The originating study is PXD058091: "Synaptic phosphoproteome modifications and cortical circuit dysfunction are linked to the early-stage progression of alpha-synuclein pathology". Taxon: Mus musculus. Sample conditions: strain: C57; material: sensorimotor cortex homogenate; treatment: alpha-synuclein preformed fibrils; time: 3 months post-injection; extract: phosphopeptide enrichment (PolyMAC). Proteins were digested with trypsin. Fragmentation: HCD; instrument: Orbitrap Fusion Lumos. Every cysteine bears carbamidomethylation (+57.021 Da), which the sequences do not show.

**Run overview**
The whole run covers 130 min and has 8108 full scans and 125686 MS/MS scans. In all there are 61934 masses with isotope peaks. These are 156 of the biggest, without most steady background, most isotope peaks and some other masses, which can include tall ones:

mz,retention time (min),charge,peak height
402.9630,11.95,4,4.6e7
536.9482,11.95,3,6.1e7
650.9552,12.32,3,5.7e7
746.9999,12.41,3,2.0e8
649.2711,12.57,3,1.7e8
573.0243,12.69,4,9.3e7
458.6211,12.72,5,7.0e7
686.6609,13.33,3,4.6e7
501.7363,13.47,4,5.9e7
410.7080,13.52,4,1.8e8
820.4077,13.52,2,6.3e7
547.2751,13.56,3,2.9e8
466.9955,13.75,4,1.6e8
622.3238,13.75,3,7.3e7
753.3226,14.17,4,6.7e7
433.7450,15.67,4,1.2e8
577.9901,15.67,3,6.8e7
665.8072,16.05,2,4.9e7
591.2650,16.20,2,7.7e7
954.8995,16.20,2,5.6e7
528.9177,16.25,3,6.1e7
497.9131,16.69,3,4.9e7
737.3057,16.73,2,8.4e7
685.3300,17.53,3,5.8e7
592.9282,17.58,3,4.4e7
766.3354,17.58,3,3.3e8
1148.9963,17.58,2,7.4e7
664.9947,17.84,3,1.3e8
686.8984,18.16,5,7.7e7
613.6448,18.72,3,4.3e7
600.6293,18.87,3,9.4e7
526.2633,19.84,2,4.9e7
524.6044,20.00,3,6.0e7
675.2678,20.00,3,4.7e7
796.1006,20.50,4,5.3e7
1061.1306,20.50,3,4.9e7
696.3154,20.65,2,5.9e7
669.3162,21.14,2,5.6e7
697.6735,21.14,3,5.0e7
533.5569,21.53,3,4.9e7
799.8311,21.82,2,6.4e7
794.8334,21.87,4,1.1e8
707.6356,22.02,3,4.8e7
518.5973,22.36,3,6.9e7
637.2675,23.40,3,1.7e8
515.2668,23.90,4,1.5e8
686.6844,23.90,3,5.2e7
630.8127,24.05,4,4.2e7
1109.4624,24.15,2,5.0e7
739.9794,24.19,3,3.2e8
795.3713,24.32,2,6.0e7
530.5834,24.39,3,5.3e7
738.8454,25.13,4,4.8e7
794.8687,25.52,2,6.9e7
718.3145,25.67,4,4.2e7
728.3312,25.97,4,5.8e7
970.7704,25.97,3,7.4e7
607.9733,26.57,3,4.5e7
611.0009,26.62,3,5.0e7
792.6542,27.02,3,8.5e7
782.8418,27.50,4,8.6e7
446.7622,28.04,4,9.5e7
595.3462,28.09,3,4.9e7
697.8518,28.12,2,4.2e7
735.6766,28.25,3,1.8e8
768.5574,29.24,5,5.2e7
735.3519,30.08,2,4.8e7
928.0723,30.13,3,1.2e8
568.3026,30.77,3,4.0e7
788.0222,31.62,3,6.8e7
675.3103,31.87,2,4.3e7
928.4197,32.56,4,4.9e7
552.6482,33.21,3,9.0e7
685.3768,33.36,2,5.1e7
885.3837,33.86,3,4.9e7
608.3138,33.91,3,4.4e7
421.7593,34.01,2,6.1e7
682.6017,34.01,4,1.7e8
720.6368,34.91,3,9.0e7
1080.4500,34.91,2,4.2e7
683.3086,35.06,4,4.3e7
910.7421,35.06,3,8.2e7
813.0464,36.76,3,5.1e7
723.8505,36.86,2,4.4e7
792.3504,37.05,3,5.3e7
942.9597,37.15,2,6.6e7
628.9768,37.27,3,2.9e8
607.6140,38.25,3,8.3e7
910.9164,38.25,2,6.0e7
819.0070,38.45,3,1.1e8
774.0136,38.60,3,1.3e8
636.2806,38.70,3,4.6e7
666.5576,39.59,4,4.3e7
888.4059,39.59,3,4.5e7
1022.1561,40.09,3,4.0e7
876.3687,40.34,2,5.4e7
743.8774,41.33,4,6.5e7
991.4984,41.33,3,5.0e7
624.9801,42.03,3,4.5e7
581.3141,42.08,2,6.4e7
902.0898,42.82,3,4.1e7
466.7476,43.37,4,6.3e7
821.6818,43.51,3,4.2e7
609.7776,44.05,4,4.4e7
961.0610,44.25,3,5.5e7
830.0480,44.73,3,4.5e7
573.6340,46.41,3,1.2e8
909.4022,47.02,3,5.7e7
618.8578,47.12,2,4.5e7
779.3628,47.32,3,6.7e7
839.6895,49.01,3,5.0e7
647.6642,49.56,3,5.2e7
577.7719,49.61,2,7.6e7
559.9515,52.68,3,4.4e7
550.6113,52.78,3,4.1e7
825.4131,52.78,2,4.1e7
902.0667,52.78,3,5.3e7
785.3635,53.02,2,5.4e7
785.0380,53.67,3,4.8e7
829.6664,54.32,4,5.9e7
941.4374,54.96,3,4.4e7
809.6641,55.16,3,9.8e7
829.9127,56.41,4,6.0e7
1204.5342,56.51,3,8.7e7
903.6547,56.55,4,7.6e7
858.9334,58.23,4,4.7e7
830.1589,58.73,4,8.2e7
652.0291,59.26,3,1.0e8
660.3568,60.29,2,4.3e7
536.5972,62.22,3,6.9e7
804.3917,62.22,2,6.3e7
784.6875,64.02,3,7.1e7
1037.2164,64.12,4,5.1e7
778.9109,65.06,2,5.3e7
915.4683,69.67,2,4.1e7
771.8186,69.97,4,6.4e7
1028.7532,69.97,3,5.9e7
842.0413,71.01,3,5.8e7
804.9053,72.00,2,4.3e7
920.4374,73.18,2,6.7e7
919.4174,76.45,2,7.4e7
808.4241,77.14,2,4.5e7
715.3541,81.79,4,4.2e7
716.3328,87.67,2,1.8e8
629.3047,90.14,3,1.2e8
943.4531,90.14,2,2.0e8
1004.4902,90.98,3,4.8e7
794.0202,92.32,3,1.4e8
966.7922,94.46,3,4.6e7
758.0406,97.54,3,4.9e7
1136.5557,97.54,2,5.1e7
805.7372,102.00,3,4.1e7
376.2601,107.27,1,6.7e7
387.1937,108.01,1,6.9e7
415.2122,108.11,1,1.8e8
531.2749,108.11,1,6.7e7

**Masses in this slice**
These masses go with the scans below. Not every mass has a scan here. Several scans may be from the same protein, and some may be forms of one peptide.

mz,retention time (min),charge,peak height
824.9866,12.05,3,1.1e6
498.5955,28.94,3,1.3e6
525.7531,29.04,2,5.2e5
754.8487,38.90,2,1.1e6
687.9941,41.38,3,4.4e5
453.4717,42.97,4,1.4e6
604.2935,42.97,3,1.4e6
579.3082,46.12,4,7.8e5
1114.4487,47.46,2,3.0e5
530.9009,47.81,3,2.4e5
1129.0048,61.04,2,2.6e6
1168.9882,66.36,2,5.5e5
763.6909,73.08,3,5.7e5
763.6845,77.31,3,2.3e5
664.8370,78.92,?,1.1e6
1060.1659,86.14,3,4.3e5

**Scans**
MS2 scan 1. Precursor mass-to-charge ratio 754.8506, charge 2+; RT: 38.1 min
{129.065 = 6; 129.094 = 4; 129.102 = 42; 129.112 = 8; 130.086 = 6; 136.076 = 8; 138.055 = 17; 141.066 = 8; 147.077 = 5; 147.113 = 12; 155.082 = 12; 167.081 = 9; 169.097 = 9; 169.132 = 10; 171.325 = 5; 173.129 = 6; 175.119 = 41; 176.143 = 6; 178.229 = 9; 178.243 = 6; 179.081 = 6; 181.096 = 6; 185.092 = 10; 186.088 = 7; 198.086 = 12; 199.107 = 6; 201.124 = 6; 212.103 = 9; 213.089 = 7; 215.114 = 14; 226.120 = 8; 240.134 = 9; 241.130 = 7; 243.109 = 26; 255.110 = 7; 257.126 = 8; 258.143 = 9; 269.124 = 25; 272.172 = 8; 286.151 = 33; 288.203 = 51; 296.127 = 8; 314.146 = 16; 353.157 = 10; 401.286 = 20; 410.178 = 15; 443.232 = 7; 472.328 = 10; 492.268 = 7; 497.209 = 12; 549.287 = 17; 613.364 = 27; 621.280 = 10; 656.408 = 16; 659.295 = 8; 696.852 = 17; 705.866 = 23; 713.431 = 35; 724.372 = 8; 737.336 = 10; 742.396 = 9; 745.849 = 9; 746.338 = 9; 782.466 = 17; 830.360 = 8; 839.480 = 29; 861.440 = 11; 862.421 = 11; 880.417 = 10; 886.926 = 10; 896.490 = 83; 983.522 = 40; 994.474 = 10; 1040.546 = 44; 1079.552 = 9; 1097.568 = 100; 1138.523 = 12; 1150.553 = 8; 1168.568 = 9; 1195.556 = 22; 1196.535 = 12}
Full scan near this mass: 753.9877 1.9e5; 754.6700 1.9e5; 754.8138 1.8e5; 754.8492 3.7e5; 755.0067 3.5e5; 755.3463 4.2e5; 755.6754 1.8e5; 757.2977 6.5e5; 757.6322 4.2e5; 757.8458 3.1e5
Hits:
#1 AGGGAGGSGGS(ph)GPSAILR - confident
Labelled peaks: 129.065 (b2), 129.112 (immonium R), 155.082 (int GP), 167.081 (int PS-H2O), 175.119 (y1), 185.092 (int PS), 186.088 (b3), 215.114 (a4), 243.109 (b4), 286.151 (a5), 288.203 (y2), 314.146 (b5), 353.157 (b6-H2O), 401.286 (y3), 410.178 (b7-H2O), 472.328 (y4), 492.268 (y11-H3PO4^2), 497.209 (b8-H2O), 549.287 (y13-H3PO4^2), 656.408 (y6), 705.866 (parent-H3PO4^2), 713.431 (y7), 745.849 (parent-H2O^2), 746.338 (parent-NH3^2), 839.480 (y9-H3PO4), 862.421 (y8-H2O), 896.490 (y10-H3PO4), 983.522 (y11-H3PO4), 994.474 (y10), 1040.546 (y12-H3PO4), 1097.568 (y13-H3PO4), 1138.523 (y12), 1195.556 (y13)

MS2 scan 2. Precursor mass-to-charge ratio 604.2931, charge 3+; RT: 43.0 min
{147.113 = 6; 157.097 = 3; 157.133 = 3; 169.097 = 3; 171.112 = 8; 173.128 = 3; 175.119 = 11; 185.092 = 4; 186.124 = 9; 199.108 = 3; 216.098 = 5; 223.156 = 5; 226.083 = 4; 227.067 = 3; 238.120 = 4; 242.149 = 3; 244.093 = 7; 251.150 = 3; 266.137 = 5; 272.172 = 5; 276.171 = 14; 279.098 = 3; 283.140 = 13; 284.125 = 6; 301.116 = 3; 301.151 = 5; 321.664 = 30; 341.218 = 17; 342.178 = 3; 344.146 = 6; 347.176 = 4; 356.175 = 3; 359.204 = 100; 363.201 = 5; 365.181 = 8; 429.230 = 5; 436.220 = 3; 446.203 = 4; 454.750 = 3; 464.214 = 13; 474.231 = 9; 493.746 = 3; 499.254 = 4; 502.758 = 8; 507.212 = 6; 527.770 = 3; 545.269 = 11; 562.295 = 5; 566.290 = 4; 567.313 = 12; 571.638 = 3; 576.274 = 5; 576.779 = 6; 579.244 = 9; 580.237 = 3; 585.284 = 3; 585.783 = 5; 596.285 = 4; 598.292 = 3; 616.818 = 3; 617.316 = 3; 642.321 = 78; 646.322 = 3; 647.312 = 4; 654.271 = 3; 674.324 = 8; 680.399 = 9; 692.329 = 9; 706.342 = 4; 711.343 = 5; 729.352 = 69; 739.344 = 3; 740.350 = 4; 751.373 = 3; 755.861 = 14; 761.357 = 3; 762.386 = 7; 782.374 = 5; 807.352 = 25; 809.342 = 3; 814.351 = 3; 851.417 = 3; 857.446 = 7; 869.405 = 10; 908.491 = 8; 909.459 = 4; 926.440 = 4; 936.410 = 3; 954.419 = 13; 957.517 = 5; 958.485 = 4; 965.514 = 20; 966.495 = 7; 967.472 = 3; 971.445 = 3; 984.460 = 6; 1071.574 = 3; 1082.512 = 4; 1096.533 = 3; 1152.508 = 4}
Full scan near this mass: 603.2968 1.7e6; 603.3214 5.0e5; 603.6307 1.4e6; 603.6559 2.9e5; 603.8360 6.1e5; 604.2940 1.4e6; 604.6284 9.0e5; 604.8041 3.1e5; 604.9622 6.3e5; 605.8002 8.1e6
Hits:
#1 DGKYDLDFKSPADPSR - confident
Labelled peaks: 157.097 (int SP-CO), 169.097 (int PA), 175.119 (y1), 185.092 (int SP), 186.124 (int GK), 276.171 (int FK), 279.098 (int YD), 283.140 (b3-H2O), 284.125 (b3-NH3), 301.151 (b3), 321.664 (y6^2), 342.178 (y3-NH3), 344.146 (int DLD), 356.175 (y7-H2O^2), 359.204 (y3), 363.201 (int FKS), 365.181 (y7^2), 429.230 (y8^2), 436.220 (a4), 446.203 (b4-H2O), 464.214 (b4), 474.231 (y4), 502.758 (y9^2), 507.212 (int YDLD), 545.269 (y5), 576.274 (b10-H2O^2), 576.779 (b10-H2O^2 M+1), 579.244 (b5), 585.284 (b10^2), 598.292 (parent-H2O^3), 616.818 (y11^2), 617.316 (y11^2 M+1), 642.321 (y6), 674.324 (y12^2), 692.329 (b6), 711.343 (y7-H2O), 729.352 (y7), 755.861 (y13^2), 807.352 (b7), 857.446 (y8), 936.410 (b8-H2O), 954.419 (b8), 1082.512 (b9), 1152.508 (b10-NH3)

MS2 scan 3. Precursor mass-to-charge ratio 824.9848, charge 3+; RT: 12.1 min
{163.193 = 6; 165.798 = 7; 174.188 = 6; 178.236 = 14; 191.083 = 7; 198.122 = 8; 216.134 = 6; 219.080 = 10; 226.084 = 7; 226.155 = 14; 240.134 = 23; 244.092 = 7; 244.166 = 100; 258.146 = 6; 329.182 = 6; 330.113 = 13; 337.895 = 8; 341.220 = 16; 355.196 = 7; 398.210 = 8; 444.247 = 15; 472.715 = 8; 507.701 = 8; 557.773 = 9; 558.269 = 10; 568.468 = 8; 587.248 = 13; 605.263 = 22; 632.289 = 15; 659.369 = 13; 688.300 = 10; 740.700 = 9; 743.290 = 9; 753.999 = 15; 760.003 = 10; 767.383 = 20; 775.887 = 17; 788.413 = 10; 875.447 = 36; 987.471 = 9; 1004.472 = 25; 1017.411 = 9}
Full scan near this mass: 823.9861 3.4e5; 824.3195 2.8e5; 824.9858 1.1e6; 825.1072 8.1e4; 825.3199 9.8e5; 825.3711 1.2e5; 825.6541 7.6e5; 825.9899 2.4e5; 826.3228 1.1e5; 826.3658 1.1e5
Hits:
#1 MSEKETS(ph)S(ph)GEDQESESKAEPK - doubtful
#2 MSEKET(ph)SS(ph)GEDQESESKAEPK - doubtful
#3 MSEKET(ph)S(ph)SGEDQESESKAEPK - doubtful
Labelled peaks, taking the likeliest candidate: 191.083 (a2), 198.122 (int SK-H2O), 216.134 (int SK), 219.080 (b2), 226.155 (y2-H2O), 240.134 (int EK-H2O), 244.092 (int DQ), 244.166 (y2), 258.146 (int EK), 329.182 (int KAE), 330.113 (b3-H2O), 355.196 (y3-H2O), 444.247 (y4), 557.773 (y10-H2O^2), 558.269 (y10-NH3^2), 587.248 (b5-H2O), 605.263 (b5), 659.369 (y6), 688.300 (b6-H2O), 788.413 (y7), 875.447 (y8), 987.471 (y9-NH3), 1004.472 (y9)

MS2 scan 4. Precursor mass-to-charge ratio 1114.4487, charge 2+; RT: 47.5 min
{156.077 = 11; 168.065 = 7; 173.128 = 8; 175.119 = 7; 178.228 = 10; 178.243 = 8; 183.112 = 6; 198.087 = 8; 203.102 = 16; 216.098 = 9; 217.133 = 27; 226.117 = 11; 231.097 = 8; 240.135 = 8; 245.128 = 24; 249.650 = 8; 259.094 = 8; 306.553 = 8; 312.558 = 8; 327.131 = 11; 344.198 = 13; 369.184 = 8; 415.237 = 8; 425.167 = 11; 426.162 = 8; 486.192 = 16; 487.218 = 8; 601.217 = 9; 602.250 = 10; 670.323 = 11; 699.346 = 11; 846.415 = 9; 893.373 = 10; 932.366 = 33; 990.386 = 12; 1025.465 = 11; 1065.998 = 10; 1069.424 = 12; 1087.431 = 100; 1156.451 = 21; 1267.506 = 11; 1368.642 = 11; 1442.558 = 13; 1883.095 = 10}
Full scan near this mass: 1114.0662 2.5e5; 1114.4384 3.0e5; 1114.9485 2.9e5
Hits:
#1 QSEPFVASQS(ph)PPYEDGSADH - fairly confident
Labelled peaks: 156.077 (y1), 198.087 (b2-H2O), 216.098 (b2), 217.133 (int PF-CO), 245.128 (int PF), 327.131 (b3-H2O), 344.198 (int PFV), 415.237 (int PFVA), 425.167 (b4-NH3), 486.192 (y5), 487.218 (int PPYE), 601.217 (y6), 602.250 (int PPYED), 670.323 (b6-H2O), 846.415 (b8), 893.373 (y17-H3PO4^2), 990.386 (y9), 1069.424 (y10-H2O), 1087.431 (y10), 1156.451 (y11-H3PO4), 1442.558 (y14-H3PO4)

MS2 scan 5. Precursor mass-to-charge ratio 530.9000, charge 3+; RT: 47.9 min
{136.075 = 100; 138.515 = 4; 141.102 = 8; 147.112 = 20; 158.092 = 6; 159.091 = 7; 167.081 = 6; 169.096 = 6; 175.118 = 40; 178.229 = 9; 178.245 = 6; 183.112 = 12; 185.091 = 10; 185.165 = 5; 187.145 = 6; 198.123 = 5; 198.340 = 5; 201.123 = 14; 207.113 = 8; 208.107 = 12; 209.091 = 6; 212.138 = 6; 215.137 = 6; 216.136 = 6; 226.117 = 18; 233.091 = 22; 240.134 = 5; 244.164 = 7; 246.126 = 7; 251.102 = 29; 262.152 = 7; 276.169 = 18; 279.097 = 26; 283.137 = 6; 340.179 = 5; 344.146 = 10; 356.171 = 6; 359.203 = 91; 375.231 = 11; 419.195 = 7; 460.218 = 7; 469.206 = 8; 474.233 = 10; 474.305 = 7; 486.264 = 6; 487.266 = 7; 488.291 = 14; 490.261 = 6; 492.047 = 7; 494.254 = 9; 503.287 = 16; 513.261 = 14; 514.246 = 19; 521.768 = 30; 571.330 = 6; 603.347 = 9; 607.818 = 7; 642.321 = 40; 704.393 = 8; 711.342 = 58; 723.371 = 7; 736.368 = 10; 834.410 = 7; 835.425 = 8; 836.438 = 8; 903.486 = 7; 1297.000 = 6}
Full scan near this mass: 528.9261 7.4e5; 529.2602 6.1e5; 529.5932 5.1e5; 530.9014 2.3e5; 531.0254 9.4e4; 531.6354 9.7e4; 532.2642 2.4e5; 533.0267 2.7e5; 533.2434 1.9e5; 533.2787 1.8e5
Compared with scan 2, this peptide measures about 220.18 Da lighter. The peaks in common include scan 2's y1, y3, y4 and y6.
Hits:
#1 YDLDFKS(ph)PADPSR - confident
Labelled peaks: 136.075 (immonium Y), 141.102 (int PA-CO), 158.092 (y1-NH3), 167.081 (int PS-H2O), 169.096 (int PA), 175.118 (y1), 185.091 (int PS), 251.102 (a2), 262.152 (y2), 276.169 (int FK), 279.097 (b2), 344.146 (int DLD), 356.171 (y7-H3PO4^2), 359.203 (y3), 469.206 (y8^2), 474.233 (y4), 607.818 (y11-H3PO4^2), 642.321 (y6), 711.342 (y7-H3PO4)

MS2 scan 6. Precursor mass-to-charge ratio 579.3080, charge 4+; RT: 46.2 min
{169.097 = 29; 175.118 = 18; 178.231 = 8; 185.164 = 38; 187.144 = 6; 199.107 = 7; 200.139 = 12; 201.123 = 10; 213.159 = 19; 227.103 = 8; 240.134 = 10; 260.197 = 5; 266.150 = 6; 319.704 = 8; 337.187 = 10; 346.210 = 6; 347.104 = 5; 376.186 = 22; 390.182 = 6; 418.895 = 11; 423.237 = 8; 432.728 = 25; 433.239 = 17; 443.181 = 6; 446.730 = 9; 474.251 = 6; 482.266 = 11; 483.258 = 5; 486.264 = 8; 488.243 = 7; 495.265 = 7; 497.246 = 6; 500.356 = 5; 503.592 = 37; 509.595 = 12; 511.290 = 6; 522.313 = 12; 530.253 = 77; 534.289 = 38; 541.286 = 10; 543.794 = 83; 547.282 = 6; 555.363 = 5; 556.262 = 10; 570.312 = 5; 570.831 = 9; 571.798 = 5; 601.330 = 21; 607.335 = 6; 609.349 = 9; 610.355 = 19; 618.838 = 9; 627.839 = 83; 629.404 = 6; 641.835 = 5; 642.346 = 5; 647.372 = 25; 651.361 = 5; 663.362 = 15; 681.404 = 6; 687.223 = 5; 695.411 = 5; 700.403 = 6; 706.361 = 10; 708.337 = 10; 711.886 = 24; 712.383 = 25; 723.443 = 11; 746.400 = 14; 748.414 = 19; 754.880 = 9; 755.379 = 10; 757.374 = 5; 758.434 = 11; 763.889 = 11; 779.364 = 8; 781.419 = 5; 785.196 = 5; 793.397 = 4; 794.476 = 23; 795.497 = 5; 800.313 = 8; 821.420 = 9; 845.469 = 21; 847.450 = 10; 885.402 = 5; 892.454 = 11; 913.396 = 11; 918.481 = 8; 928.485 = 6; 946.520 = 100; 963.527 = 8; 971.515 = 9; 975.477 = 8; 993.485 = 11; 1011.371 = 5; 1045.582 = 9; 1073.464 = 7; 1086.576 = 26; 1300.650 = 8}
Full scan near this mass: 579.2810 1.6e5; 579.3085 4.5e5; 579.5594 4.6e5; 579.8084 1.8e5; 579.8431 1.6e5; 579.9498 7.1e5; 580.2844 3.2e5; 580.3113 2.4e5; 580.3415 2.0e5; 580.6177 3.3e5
Hits:
#1 AKS(ph)ELVLAPAPAPAATHSPLHR - confident
Labelled peaks: 175.118 (y1), 200.139 (b2), 240.134 (int APA), 266.150 (int PAP), 337.187 (int APAP), 418.895 (y12^3), 446.730 (b8^2), 486.264 (y9-H2O^2), 495.265 (b9^2), 511.290 (b5-H3PO4), 522.313 (y4), 543.794 (y10^2), 570.312 (y11-H2O^2), 609.349 (y5), 610.355 (b6-H3PO4), 618.838 (y12-H2O^2), 627.839 (y12^2), 663.362 (y13^2), 708.337 (b6), 711.886 (y14^2), 712.383 (y14^2 M+1), 723.443 (b7-H3PO4), 746.400 (y6), 794.476 (b8-H3PO4), 821.420 (b7), 847.450 (y7), 892.454 (b8), 918.481 (y8), 971.515 (b9-H2O), 1086.576 (y10)

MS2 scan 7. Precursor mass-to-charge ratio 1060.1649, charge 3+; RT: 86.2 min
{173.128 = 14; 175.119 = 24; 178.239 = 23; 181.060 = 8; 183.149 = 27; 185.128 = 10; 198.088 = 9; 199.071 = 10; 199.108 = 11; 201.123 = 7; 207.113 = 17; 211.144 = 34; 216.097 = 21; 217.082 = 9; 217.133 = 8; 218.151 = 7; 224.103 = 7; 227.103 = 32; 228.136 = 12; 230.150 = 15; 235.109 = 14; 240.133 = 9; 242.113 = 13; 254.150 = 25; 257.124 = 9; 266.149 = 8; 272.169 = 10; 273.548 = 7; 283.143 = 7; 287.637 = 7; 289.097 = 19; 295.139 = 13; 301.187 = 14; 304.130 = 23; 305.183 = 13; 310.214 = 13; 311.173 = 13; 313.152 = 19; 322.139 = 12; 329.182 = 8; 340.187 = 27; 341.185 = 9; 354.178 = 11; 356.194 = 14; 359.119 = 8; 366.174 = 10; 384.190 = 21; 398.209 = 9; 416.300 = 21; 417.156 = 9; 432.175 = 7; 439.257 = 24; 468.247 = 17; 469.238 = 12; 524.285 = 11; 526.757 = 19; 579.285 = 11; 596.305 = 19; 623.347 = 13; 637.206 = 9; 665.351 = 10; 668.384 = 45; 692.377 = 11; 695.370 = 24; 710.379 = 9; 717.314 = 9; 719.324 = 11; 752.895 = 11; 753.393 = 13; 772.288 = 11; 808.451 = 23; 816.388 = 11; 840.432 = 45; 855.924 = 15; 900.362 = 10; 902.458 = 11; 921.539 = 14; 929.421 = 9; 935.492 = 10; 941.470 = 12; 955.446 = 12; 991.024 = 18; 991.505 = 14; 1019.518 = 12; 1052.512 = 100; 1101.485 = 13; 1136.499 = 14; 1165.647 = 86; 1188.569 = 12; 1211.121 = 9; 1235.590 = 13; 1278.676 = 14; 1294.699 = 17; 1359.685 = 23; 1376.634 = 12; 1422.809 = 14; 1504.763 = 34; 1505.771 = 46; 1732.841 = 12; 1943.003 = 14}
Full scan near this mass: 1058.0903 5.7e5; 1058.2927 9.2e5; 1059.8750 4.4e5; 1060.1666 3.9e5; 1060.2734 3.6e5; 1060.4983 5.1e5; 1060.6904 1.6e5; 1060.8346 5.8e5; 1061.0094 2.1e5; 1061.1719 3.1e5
Hits:
#1 ISQSEDEES(ph)IVGDGETKEPFLLVQYSAK - leaning
#2 ISQS(ph)EDEESIVGDGETKEPFLLVQYSAK - doubtful
Labelled peaks, taking the likeliest candidate: 173.128 (a2), 201.123 (b2), 218.151 (y2), 301.187 (a3), 304.130 (int YSA-H2O), 305.183 (y3), 311.173 (b3-H2O), 322.139 (int YSA), 329.182 (b3), 359.119 (int GDGE), 398.209 (b4-H2O), 432.175 (int SQSE), 468.247 (y4), 579.285 (y5-NH3), 596.305 (y5), 695.370 (y6), 772.288 (b7-NH3), 808.451 (y7), 900.362 (b8-H2O), 921.539 (y8), 941.470 (y17^2), 991.024 (y18^2), 1165.647 (y10), 1211.121 (y22-H3PO4^2), 1294.699 (y11), 1422.809 (y12)

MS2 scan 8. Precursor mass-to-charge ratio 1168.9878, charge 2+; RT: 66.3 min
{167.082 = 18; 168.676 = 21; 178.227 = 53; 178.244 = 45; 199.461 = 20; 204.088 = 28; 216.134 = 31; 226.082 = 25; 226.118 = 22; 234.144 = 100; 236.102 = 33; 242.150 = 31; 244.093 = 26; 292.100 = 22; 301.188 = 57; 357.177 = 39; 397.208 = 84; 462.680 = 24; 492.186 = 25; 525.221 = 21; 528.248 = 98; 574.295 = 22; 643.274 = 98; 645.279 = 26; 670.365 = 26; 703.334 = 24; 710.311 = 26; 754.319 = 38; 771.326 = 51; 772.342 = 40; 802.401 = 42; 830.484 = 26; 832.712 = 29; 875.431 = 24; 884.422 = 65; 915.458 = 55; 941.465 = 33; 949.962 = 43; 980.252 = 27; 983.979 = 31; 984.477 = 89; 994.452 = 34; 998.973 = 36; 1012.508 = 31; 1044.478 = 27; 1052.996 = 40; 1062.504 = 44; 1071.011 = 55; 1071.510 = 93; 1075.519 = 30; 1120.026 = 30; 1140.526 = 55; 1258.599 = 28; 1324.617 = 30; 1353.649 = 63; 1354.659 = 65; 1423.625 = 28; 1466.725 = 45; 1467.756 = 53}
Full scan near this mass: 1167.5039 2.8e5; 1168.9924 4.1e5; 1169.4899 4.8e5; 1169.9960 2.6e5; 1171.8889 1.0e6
Hits:
#1 SSS(ph)S(ph)PQHLNVQQLQDMYSK - tentative
#2 S(ph)SSS(ph)PQHLNVQQLQDMYSK - doubtful
#3 SS(ph)SS(ph)PQHLNVQQLQDMYSK - doubtful
Labelled peaks, taking the likeliest candidate: 216.134 (y2-H2O), 234.144 (y2), 244.093 (b3-H3PO4), 357.177 (int LQD), 397.208 (y3), 528.248 (y4), 643.274 (y5), 754.319 (y6-NH3), 771.326 (y6), 802.401 (y13^2), 884.422 (y7), 994.452 (y8-H2O), 1140.526 (y9), 1353.649 (y11), 1354.659 (y11 M+1), 1466.725 (y12)

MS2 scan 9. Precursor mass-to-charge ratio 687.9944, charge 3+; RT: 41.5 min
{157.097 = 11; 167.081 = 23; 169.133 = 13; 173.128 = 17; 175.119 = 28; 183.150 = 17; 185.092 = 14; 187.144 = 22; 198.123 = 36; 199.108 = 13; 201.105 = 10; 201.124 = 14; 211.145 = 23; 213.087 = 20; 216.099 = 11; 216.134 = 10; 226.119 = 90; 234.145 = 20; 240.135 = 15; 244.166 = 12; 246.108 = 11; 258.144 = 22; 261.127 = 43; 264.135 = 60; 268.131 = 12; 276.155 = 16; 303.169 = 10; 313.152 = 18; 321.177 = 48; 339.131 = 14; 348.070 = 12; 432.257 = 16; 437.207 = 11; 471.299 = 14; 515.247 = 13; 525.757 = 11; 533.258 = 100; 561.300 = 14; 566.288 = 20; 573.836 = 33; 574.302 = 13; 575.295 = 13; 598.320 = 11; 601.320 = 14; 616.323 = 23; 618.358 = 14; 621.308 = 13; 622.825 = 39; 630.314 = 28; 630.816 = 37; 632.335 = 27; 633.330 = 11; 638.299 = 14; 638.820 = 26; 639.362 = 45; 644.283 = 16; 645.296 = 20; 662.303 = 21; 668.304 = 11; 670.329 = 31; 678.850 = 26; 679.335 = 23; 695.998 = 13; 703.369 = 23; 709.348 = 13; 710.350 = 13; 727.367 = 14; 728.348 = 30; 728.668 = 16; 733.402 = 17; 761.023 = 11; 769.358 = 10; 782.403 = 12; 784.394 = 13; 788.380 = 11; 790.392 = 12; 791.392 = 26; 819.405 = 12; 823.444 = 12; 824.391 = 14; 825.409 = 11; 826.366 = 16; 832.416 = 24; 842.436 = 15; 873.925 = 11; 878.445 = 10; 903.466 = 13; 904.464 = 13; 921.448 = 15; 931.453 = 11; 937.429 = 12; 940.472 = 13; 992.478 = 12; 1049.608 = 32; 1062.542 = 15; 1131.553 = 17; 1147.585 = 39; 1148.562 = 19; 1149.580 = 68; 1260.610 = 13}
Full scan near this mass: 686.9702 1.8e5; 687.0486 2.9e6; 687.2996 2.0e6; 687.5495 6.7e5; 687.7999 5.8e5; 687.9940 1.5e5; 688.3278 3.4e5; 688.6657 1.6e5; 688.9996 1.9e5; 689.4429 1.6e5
Hits:
#1 SLS(ph)VQHVPSSQEAAEGSIR - tentative
#2 SLSVQHVPSS(ph)QEAAEGSIR - doubtful
#3 SLSVQHVPS(ph)SQEAAEGSIR - doubtful
#4 S(ph)LSVQHVPSSQEAAEGSIR - doubtful
Labelled peaks, taking the likeliest candidate: 173.128 (a2), 175.119 (y1), 201.124 (b2), 432.257 (y4), 515.247 (y10-H2O^2), 561.300 (y5), 632.335 (y6), 703.369 (y7), 733.402 (b7-H3PO4), 832.416 (y8)

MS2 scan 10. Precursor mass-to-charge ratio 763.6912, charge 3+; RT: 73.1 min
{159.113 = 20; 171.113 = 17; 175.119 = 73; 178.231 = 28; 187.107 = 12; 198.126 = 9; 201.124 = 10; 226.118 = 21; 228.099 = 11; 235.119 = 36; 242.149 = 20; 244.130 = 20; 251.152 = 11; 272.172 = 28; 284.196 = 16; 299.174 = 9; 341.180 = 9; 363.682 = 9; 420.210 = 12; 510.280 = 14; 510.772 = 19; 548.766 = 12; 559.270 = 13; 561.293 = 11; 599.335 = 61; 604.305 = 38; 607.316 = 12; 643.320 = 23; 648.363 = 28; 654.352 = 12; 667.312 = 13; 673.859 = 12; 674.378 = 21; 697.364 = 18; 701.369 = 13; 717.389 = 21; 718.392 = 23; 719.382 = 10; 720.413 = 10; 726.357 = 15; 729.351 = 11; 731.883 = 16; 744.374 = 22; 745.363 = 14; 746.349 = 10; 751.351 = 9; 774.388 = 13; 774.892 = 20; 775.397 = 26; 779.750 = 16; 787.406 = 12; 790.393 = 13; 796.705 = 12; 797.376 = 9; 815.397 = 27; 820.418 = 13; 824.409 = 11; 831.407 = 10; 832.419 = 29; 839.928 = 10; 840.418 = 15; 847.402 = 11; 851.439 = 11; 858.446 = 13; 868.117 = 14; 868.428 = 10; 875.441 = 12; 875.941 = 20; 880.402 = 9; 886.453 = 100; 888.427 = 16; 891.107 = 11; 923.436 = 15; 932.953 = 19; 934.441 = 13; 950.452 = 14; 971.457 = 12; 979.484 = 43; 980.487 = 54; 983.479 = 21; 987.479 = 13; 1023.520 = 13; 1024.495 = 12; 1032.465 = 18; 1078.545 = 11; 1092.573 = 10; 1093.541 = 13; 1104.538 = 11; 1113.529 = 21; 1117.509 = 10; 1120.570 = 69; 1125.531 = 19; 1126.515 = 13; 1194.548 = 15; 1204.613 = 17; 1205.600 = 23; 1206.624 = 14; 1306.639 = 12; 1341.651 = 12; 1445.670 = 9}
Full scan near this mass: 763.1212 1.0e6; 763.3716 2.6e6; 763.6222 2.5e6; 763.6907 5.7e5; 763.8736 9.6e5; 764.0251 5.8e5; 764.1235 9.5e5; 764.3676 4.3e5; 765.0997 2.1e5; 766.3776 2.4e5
Hits:
#1 RGTGGVDTAATGS(ph)VFDISNLDR - fairly confident
Labelled peaks: 175.119 (y1), 226.118 (int TAA-H2O), 244.130 (int TAA), 363.682 (b8-H2O^2), 510.280 (b6-H2O), 604.305 (y5), 643.320 (b7), 717.389 (y6), 726.357 (b8-H2O), 744.374 (b8), 774.892 (y15-H3PO4^2), 775.397 (y15-H3PO4^2 M+1), 787.406 (a9), 797.376 (b9-H2O), 815.397 (b9), 832.419 (y7), 858.446 (a10), 868.428 (b10-H2O), 886.453 (b10), 979.484 (y8), 987.479 (b11), 1078.545 (y9), 1113.529 (b13-H3PO4), 1204.613 (y11-H3PO4)

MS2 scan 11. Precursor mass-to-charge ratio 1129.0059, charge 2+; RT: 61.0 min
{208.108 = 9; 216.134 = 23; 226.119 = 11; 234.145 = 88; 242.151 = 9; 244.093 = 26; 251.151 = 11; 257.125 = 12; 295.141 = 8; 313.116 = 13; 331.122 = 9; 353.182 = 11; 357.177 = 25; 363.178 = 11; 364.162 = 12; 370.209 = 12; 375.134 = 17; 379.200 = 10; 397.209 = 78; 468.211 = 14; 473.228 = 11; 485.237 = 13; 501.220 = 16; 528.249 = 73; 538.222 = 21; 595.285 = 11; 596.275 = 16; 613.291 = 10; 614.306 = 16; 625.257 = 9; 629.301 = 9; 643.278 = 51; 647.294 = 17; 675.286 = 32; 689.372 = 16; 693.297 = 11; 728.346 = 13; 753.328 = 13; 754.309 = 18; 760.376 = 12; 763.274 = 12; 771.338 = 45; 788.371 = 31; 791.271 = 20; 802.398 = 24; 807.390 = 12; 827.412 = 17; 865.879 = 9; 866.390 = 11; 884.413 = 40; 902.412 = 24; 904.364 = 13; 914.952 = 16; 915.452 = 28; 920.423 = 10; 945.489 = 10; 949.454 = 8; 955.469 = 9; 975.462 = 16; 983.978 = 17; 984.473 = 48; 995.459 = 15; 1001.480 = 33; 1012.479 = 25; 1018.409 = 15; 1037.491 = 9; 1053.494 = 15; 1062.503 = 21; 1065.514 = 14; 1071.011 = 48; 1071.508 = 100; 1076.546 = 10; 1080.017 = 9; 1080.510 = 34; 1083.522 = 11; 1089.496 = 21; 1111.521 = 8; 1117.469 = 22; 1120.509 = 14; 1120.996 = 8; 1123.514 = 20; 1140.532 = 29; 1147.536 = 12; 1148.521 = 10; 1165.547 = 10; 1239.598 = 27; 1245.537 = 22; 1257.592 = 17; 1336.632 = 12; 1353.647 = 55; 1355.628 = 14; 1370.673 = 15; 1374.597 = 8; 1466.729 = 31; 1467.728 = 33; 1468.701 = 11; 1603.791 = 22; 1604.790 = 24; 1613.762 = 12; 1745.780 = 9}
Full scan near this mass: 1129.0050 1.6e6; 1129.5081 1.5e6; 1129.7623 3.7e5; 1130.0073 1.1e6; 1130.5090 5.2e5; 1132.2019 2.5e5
Hits:
#1 SSSS(ph)PQHLNVQQLQDMYSK - leaning
#2 SSS(ph)SPQHLNVQQLQDMYSK - doubtful
#3 SS(ph)SSPQHLNVQQLQDMYSK - doubtful
Labelled peaks, taking the likeliest candidate: 216.134 (y2-H2O), 226.119 (int PQ), 234.145 (y2), 242.151 (int QL), 244.093 (b3-H2O), 251.151 (int HL), 257.125 (int QQ), 331.122 (b4-H3PO4), 357.177 (int LQD), 363.178 (int PQH), 370.209 (int QQL), 375.134 (int QDM), 379.200 (y3-H2O), 397.209 (y3), 485.237 (int QLQD), 528.249 (y4), 625.257 (y5-H2O), 643.278 (y5), 689.372 (int PQHLNV), 693.297 (b7-H3PO4), 753.328 (y6-H2O), 754.309 (y6-NH3), 763.274 (a7), 771.338 (y6), 791.271 (b7), 802.398 (y13^2), 884.413 (y7), 904.364 (b8), 914.952 (y15^2), 915.452 (y15^2 M+1), 920.423 (b9-H3PO4), 949.454 (y16-H3PO4^2), 995.459 (y8-NH3), 1012.479 (y8), 1018.409 (b9), 1080.017 (parent-H3PO4^2), 1117.469 (b10), 1123.514 (y9-NH3), 1140.532 (y9), 1147.536 (b11-H3PO4), 1239.598 (y10), 1245.537 (b11), 1336.632 (y11-NH3), 1353.647 (y11), 1466.729 (y12), 1467.728 (y12 M+1), 1603.791 (y13), 1604.790 (y13 M+1)

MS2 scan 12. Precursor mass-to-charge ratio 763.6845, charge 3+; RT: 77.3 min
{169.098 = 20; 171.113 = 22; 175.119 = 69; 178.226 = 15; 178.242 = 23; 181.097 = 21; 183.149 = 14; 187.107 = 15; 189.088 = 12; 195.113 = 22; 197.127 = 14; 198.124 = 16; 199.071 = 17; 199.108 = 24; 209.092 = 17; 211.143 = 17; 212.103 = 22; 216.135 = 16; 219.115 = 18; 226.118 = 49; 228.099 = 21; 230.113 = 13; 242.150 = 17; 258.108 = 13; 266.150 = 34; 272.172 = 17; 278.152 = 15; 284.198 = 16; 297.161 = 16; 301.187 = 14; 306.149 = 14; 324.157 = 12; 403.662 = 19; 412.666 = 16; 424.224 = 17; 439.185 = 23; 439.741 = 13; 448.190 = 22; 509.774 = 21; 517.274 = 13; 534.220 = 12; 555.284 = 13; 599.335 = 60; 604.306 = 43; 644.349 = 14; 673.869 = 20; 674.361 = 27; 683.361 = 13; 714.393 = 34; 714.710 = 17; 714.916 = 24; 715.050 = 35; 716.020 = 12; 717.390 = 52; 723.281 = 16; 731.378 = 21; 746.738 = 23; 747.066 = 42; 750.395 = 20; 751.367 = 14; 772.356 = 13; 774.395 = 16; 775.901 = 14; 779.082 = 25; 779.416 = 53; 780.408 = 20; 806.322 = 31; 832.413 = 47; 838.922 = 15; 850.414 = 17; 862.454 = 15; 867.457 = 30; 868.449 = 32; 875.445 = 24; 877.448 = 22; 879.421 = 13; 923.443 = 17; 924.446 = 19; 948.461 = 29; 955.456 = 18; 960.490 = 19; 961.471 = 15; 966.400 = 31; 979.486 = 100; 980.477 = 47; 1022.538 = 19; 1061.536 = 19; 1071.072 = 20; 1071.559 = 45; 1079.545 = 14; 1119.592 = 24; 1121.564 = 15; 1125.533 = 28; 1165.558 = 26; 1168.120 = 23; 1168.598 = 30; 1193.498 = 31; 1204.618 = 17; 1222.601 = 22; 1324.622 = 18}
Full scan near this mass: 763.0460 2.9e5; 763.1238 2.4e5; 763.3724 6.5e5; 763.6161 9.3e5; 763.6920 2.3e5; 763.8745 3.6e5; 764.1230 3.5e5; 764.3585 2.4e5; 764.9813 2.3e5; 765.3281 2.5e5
Same precursor as scan 10, but 4 min later. A modification may sit on another residue here, which would move the fragments between the two sites. Recurring here: that scan's y1, y5, y6, y7 and y8.
Hits:
#1 RGT(ph)GGVDTAATGSVFDISNLDR - fairly confident
Labelled peaks: 175.119 (y1), 212.103 (int ATG-H2O), 230.113 (int ATG), 297.161 (b3-H3PO4), 403.662 (b8-H2O^2), 412.666 (b8^2), 439.185 (b9-H2O^2), 448.190 (b9^2), 517.274 (y4), 534.220 (b11^2), 604.306 (y5), 717.390 (y6), 723.281 (b7), 806.322 (b8-H2O), 832.413 (y7), 961.471 (y8-H2O), 966.400 (b10), 979.486 (y8), 1061.536 (y9-NH3), 1193.498 (b13-H2O), 1222.601 (y11)

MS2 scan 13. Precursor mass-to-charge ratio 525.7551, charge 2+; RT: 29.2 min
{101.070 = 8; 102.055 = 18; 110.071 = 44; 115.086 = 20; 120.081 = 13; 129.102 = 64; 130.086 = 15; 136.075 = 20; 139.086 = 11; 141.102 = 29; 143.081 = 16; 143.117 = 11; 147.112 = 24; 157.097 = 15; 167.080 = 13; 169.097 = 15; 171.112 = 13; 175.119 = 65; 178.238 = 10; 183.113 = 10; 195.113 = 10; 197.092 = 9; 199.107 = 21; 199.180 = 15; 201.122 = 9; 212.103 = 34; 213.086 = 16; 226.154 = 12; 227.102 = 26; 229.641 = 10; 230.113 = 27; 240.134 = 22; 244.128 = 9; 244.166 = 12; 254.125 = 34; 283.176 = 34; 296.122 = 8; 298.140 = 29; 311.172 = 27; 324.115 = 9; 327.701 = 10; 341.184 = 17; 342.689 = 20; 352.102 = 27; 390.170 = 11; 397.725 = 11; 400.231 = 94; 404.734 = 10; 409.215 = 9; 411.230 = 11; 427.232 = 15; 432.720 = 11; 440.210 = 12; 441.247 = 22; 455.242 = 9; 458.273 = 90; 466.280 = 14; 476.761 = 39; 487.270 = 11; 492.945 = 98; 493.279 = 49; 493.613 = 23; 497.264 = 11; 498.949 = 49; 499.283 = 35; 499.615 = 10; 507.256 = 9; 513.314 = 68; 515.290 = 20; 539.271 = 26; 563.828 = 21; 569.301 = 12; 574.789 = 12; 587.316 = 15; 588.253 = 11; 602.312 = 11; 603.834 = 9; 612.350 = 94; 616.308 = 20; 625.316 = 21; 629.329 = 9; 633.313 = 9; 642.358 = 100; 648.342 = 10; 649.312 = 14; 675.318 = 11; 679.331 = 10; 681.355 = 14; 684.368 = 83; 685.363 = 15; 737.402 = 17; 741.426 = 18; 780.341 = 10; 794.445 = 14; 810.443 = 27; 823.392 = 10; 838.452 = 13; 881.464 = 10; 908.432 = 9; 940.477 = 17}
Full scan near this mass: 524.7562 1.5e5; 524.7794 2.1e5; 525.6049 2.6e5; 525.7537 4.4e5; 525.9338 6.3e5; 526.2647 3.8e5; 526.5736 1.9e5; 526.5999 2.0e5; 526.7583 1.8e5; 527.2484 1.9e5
Hits:
#1 AAS(ph)VELPQR - confident
Labelled peaks: 101.070 (immonium Q), 102.055 (immonium E), 115.086 (a2), 143.081 (b2), 175.119 (y1), 212.103 (b3-H3PO4), 311.172 (b4-H3PO4), 400.231 (y3), 440.210 (b5-H3PO4), 441.247 (y8-H3PO4^2), 476.761 (parent-H3PO4^2), 513.314 (y4), 642.358 (y5), 741.426 (y6), 810.443 (y7-H3PO4), 908.432 (y7)

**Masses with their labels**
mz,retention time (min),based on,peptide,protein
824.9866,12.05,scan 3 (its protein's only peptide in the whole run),MSEKETS(ph)S(ph)GEDQESESKAEPK (only a guess),"Myrip, if the peptide is right (rests on one peptide)"
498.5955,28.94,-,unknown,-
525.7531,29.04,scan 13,AAS(ph)VELPQR,Speg
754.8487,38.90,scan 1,AGGGAGGSGGS(ph)GPSAILR,Cacng8
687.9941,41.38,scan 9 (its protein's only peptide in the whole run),SLS(ph)VQHVPSSQEAAEGSIR (site uncertain),Chrna4 (rests on one peptide)
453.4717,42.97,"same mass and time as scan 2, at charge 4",DGKYDLDFKSPADPSR,Eno2
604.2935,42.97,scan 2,DGKYDLDFKSPADPSR,Eno2
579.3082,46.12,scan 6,AKS(ph)ELVLAPAPAPAATHSPLHR,Sphk2
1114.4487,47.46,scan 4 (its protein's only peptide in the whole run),QSEPFVASQS(ph)PPYEDGSADH,Kcnk1 (rests on one peptide)
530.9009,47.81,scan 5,YDLDFKS(ph)PADPSR,Eno2
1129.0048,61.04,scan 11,SSSS(ph)PQHLNVQQLQDMYSK (site uncertain),Kcnb1
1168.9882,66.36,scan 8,SSS(ph)S(ph)PQHLNVQQLQDMYSK (site uncertain),Kcnb1
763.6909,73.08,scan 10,RGTGGVDTAATGS(ph)VFDISNLDR,Ckmt1
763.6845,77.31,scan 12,RGT(ph)GGVDTAATGSVFDISNLDR,Ckmt1
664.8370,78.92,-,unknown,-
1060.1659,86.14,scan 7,ISQSEDEES(ph)IVGDGETKEPFLLVQYSAK (site uncertain),Snn

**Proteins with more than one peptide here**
- Scans 2 and 5: 2 peptides of Gamma-enolase (Eno2, P17183). These scans cover residues 254-269 of its 434 residues.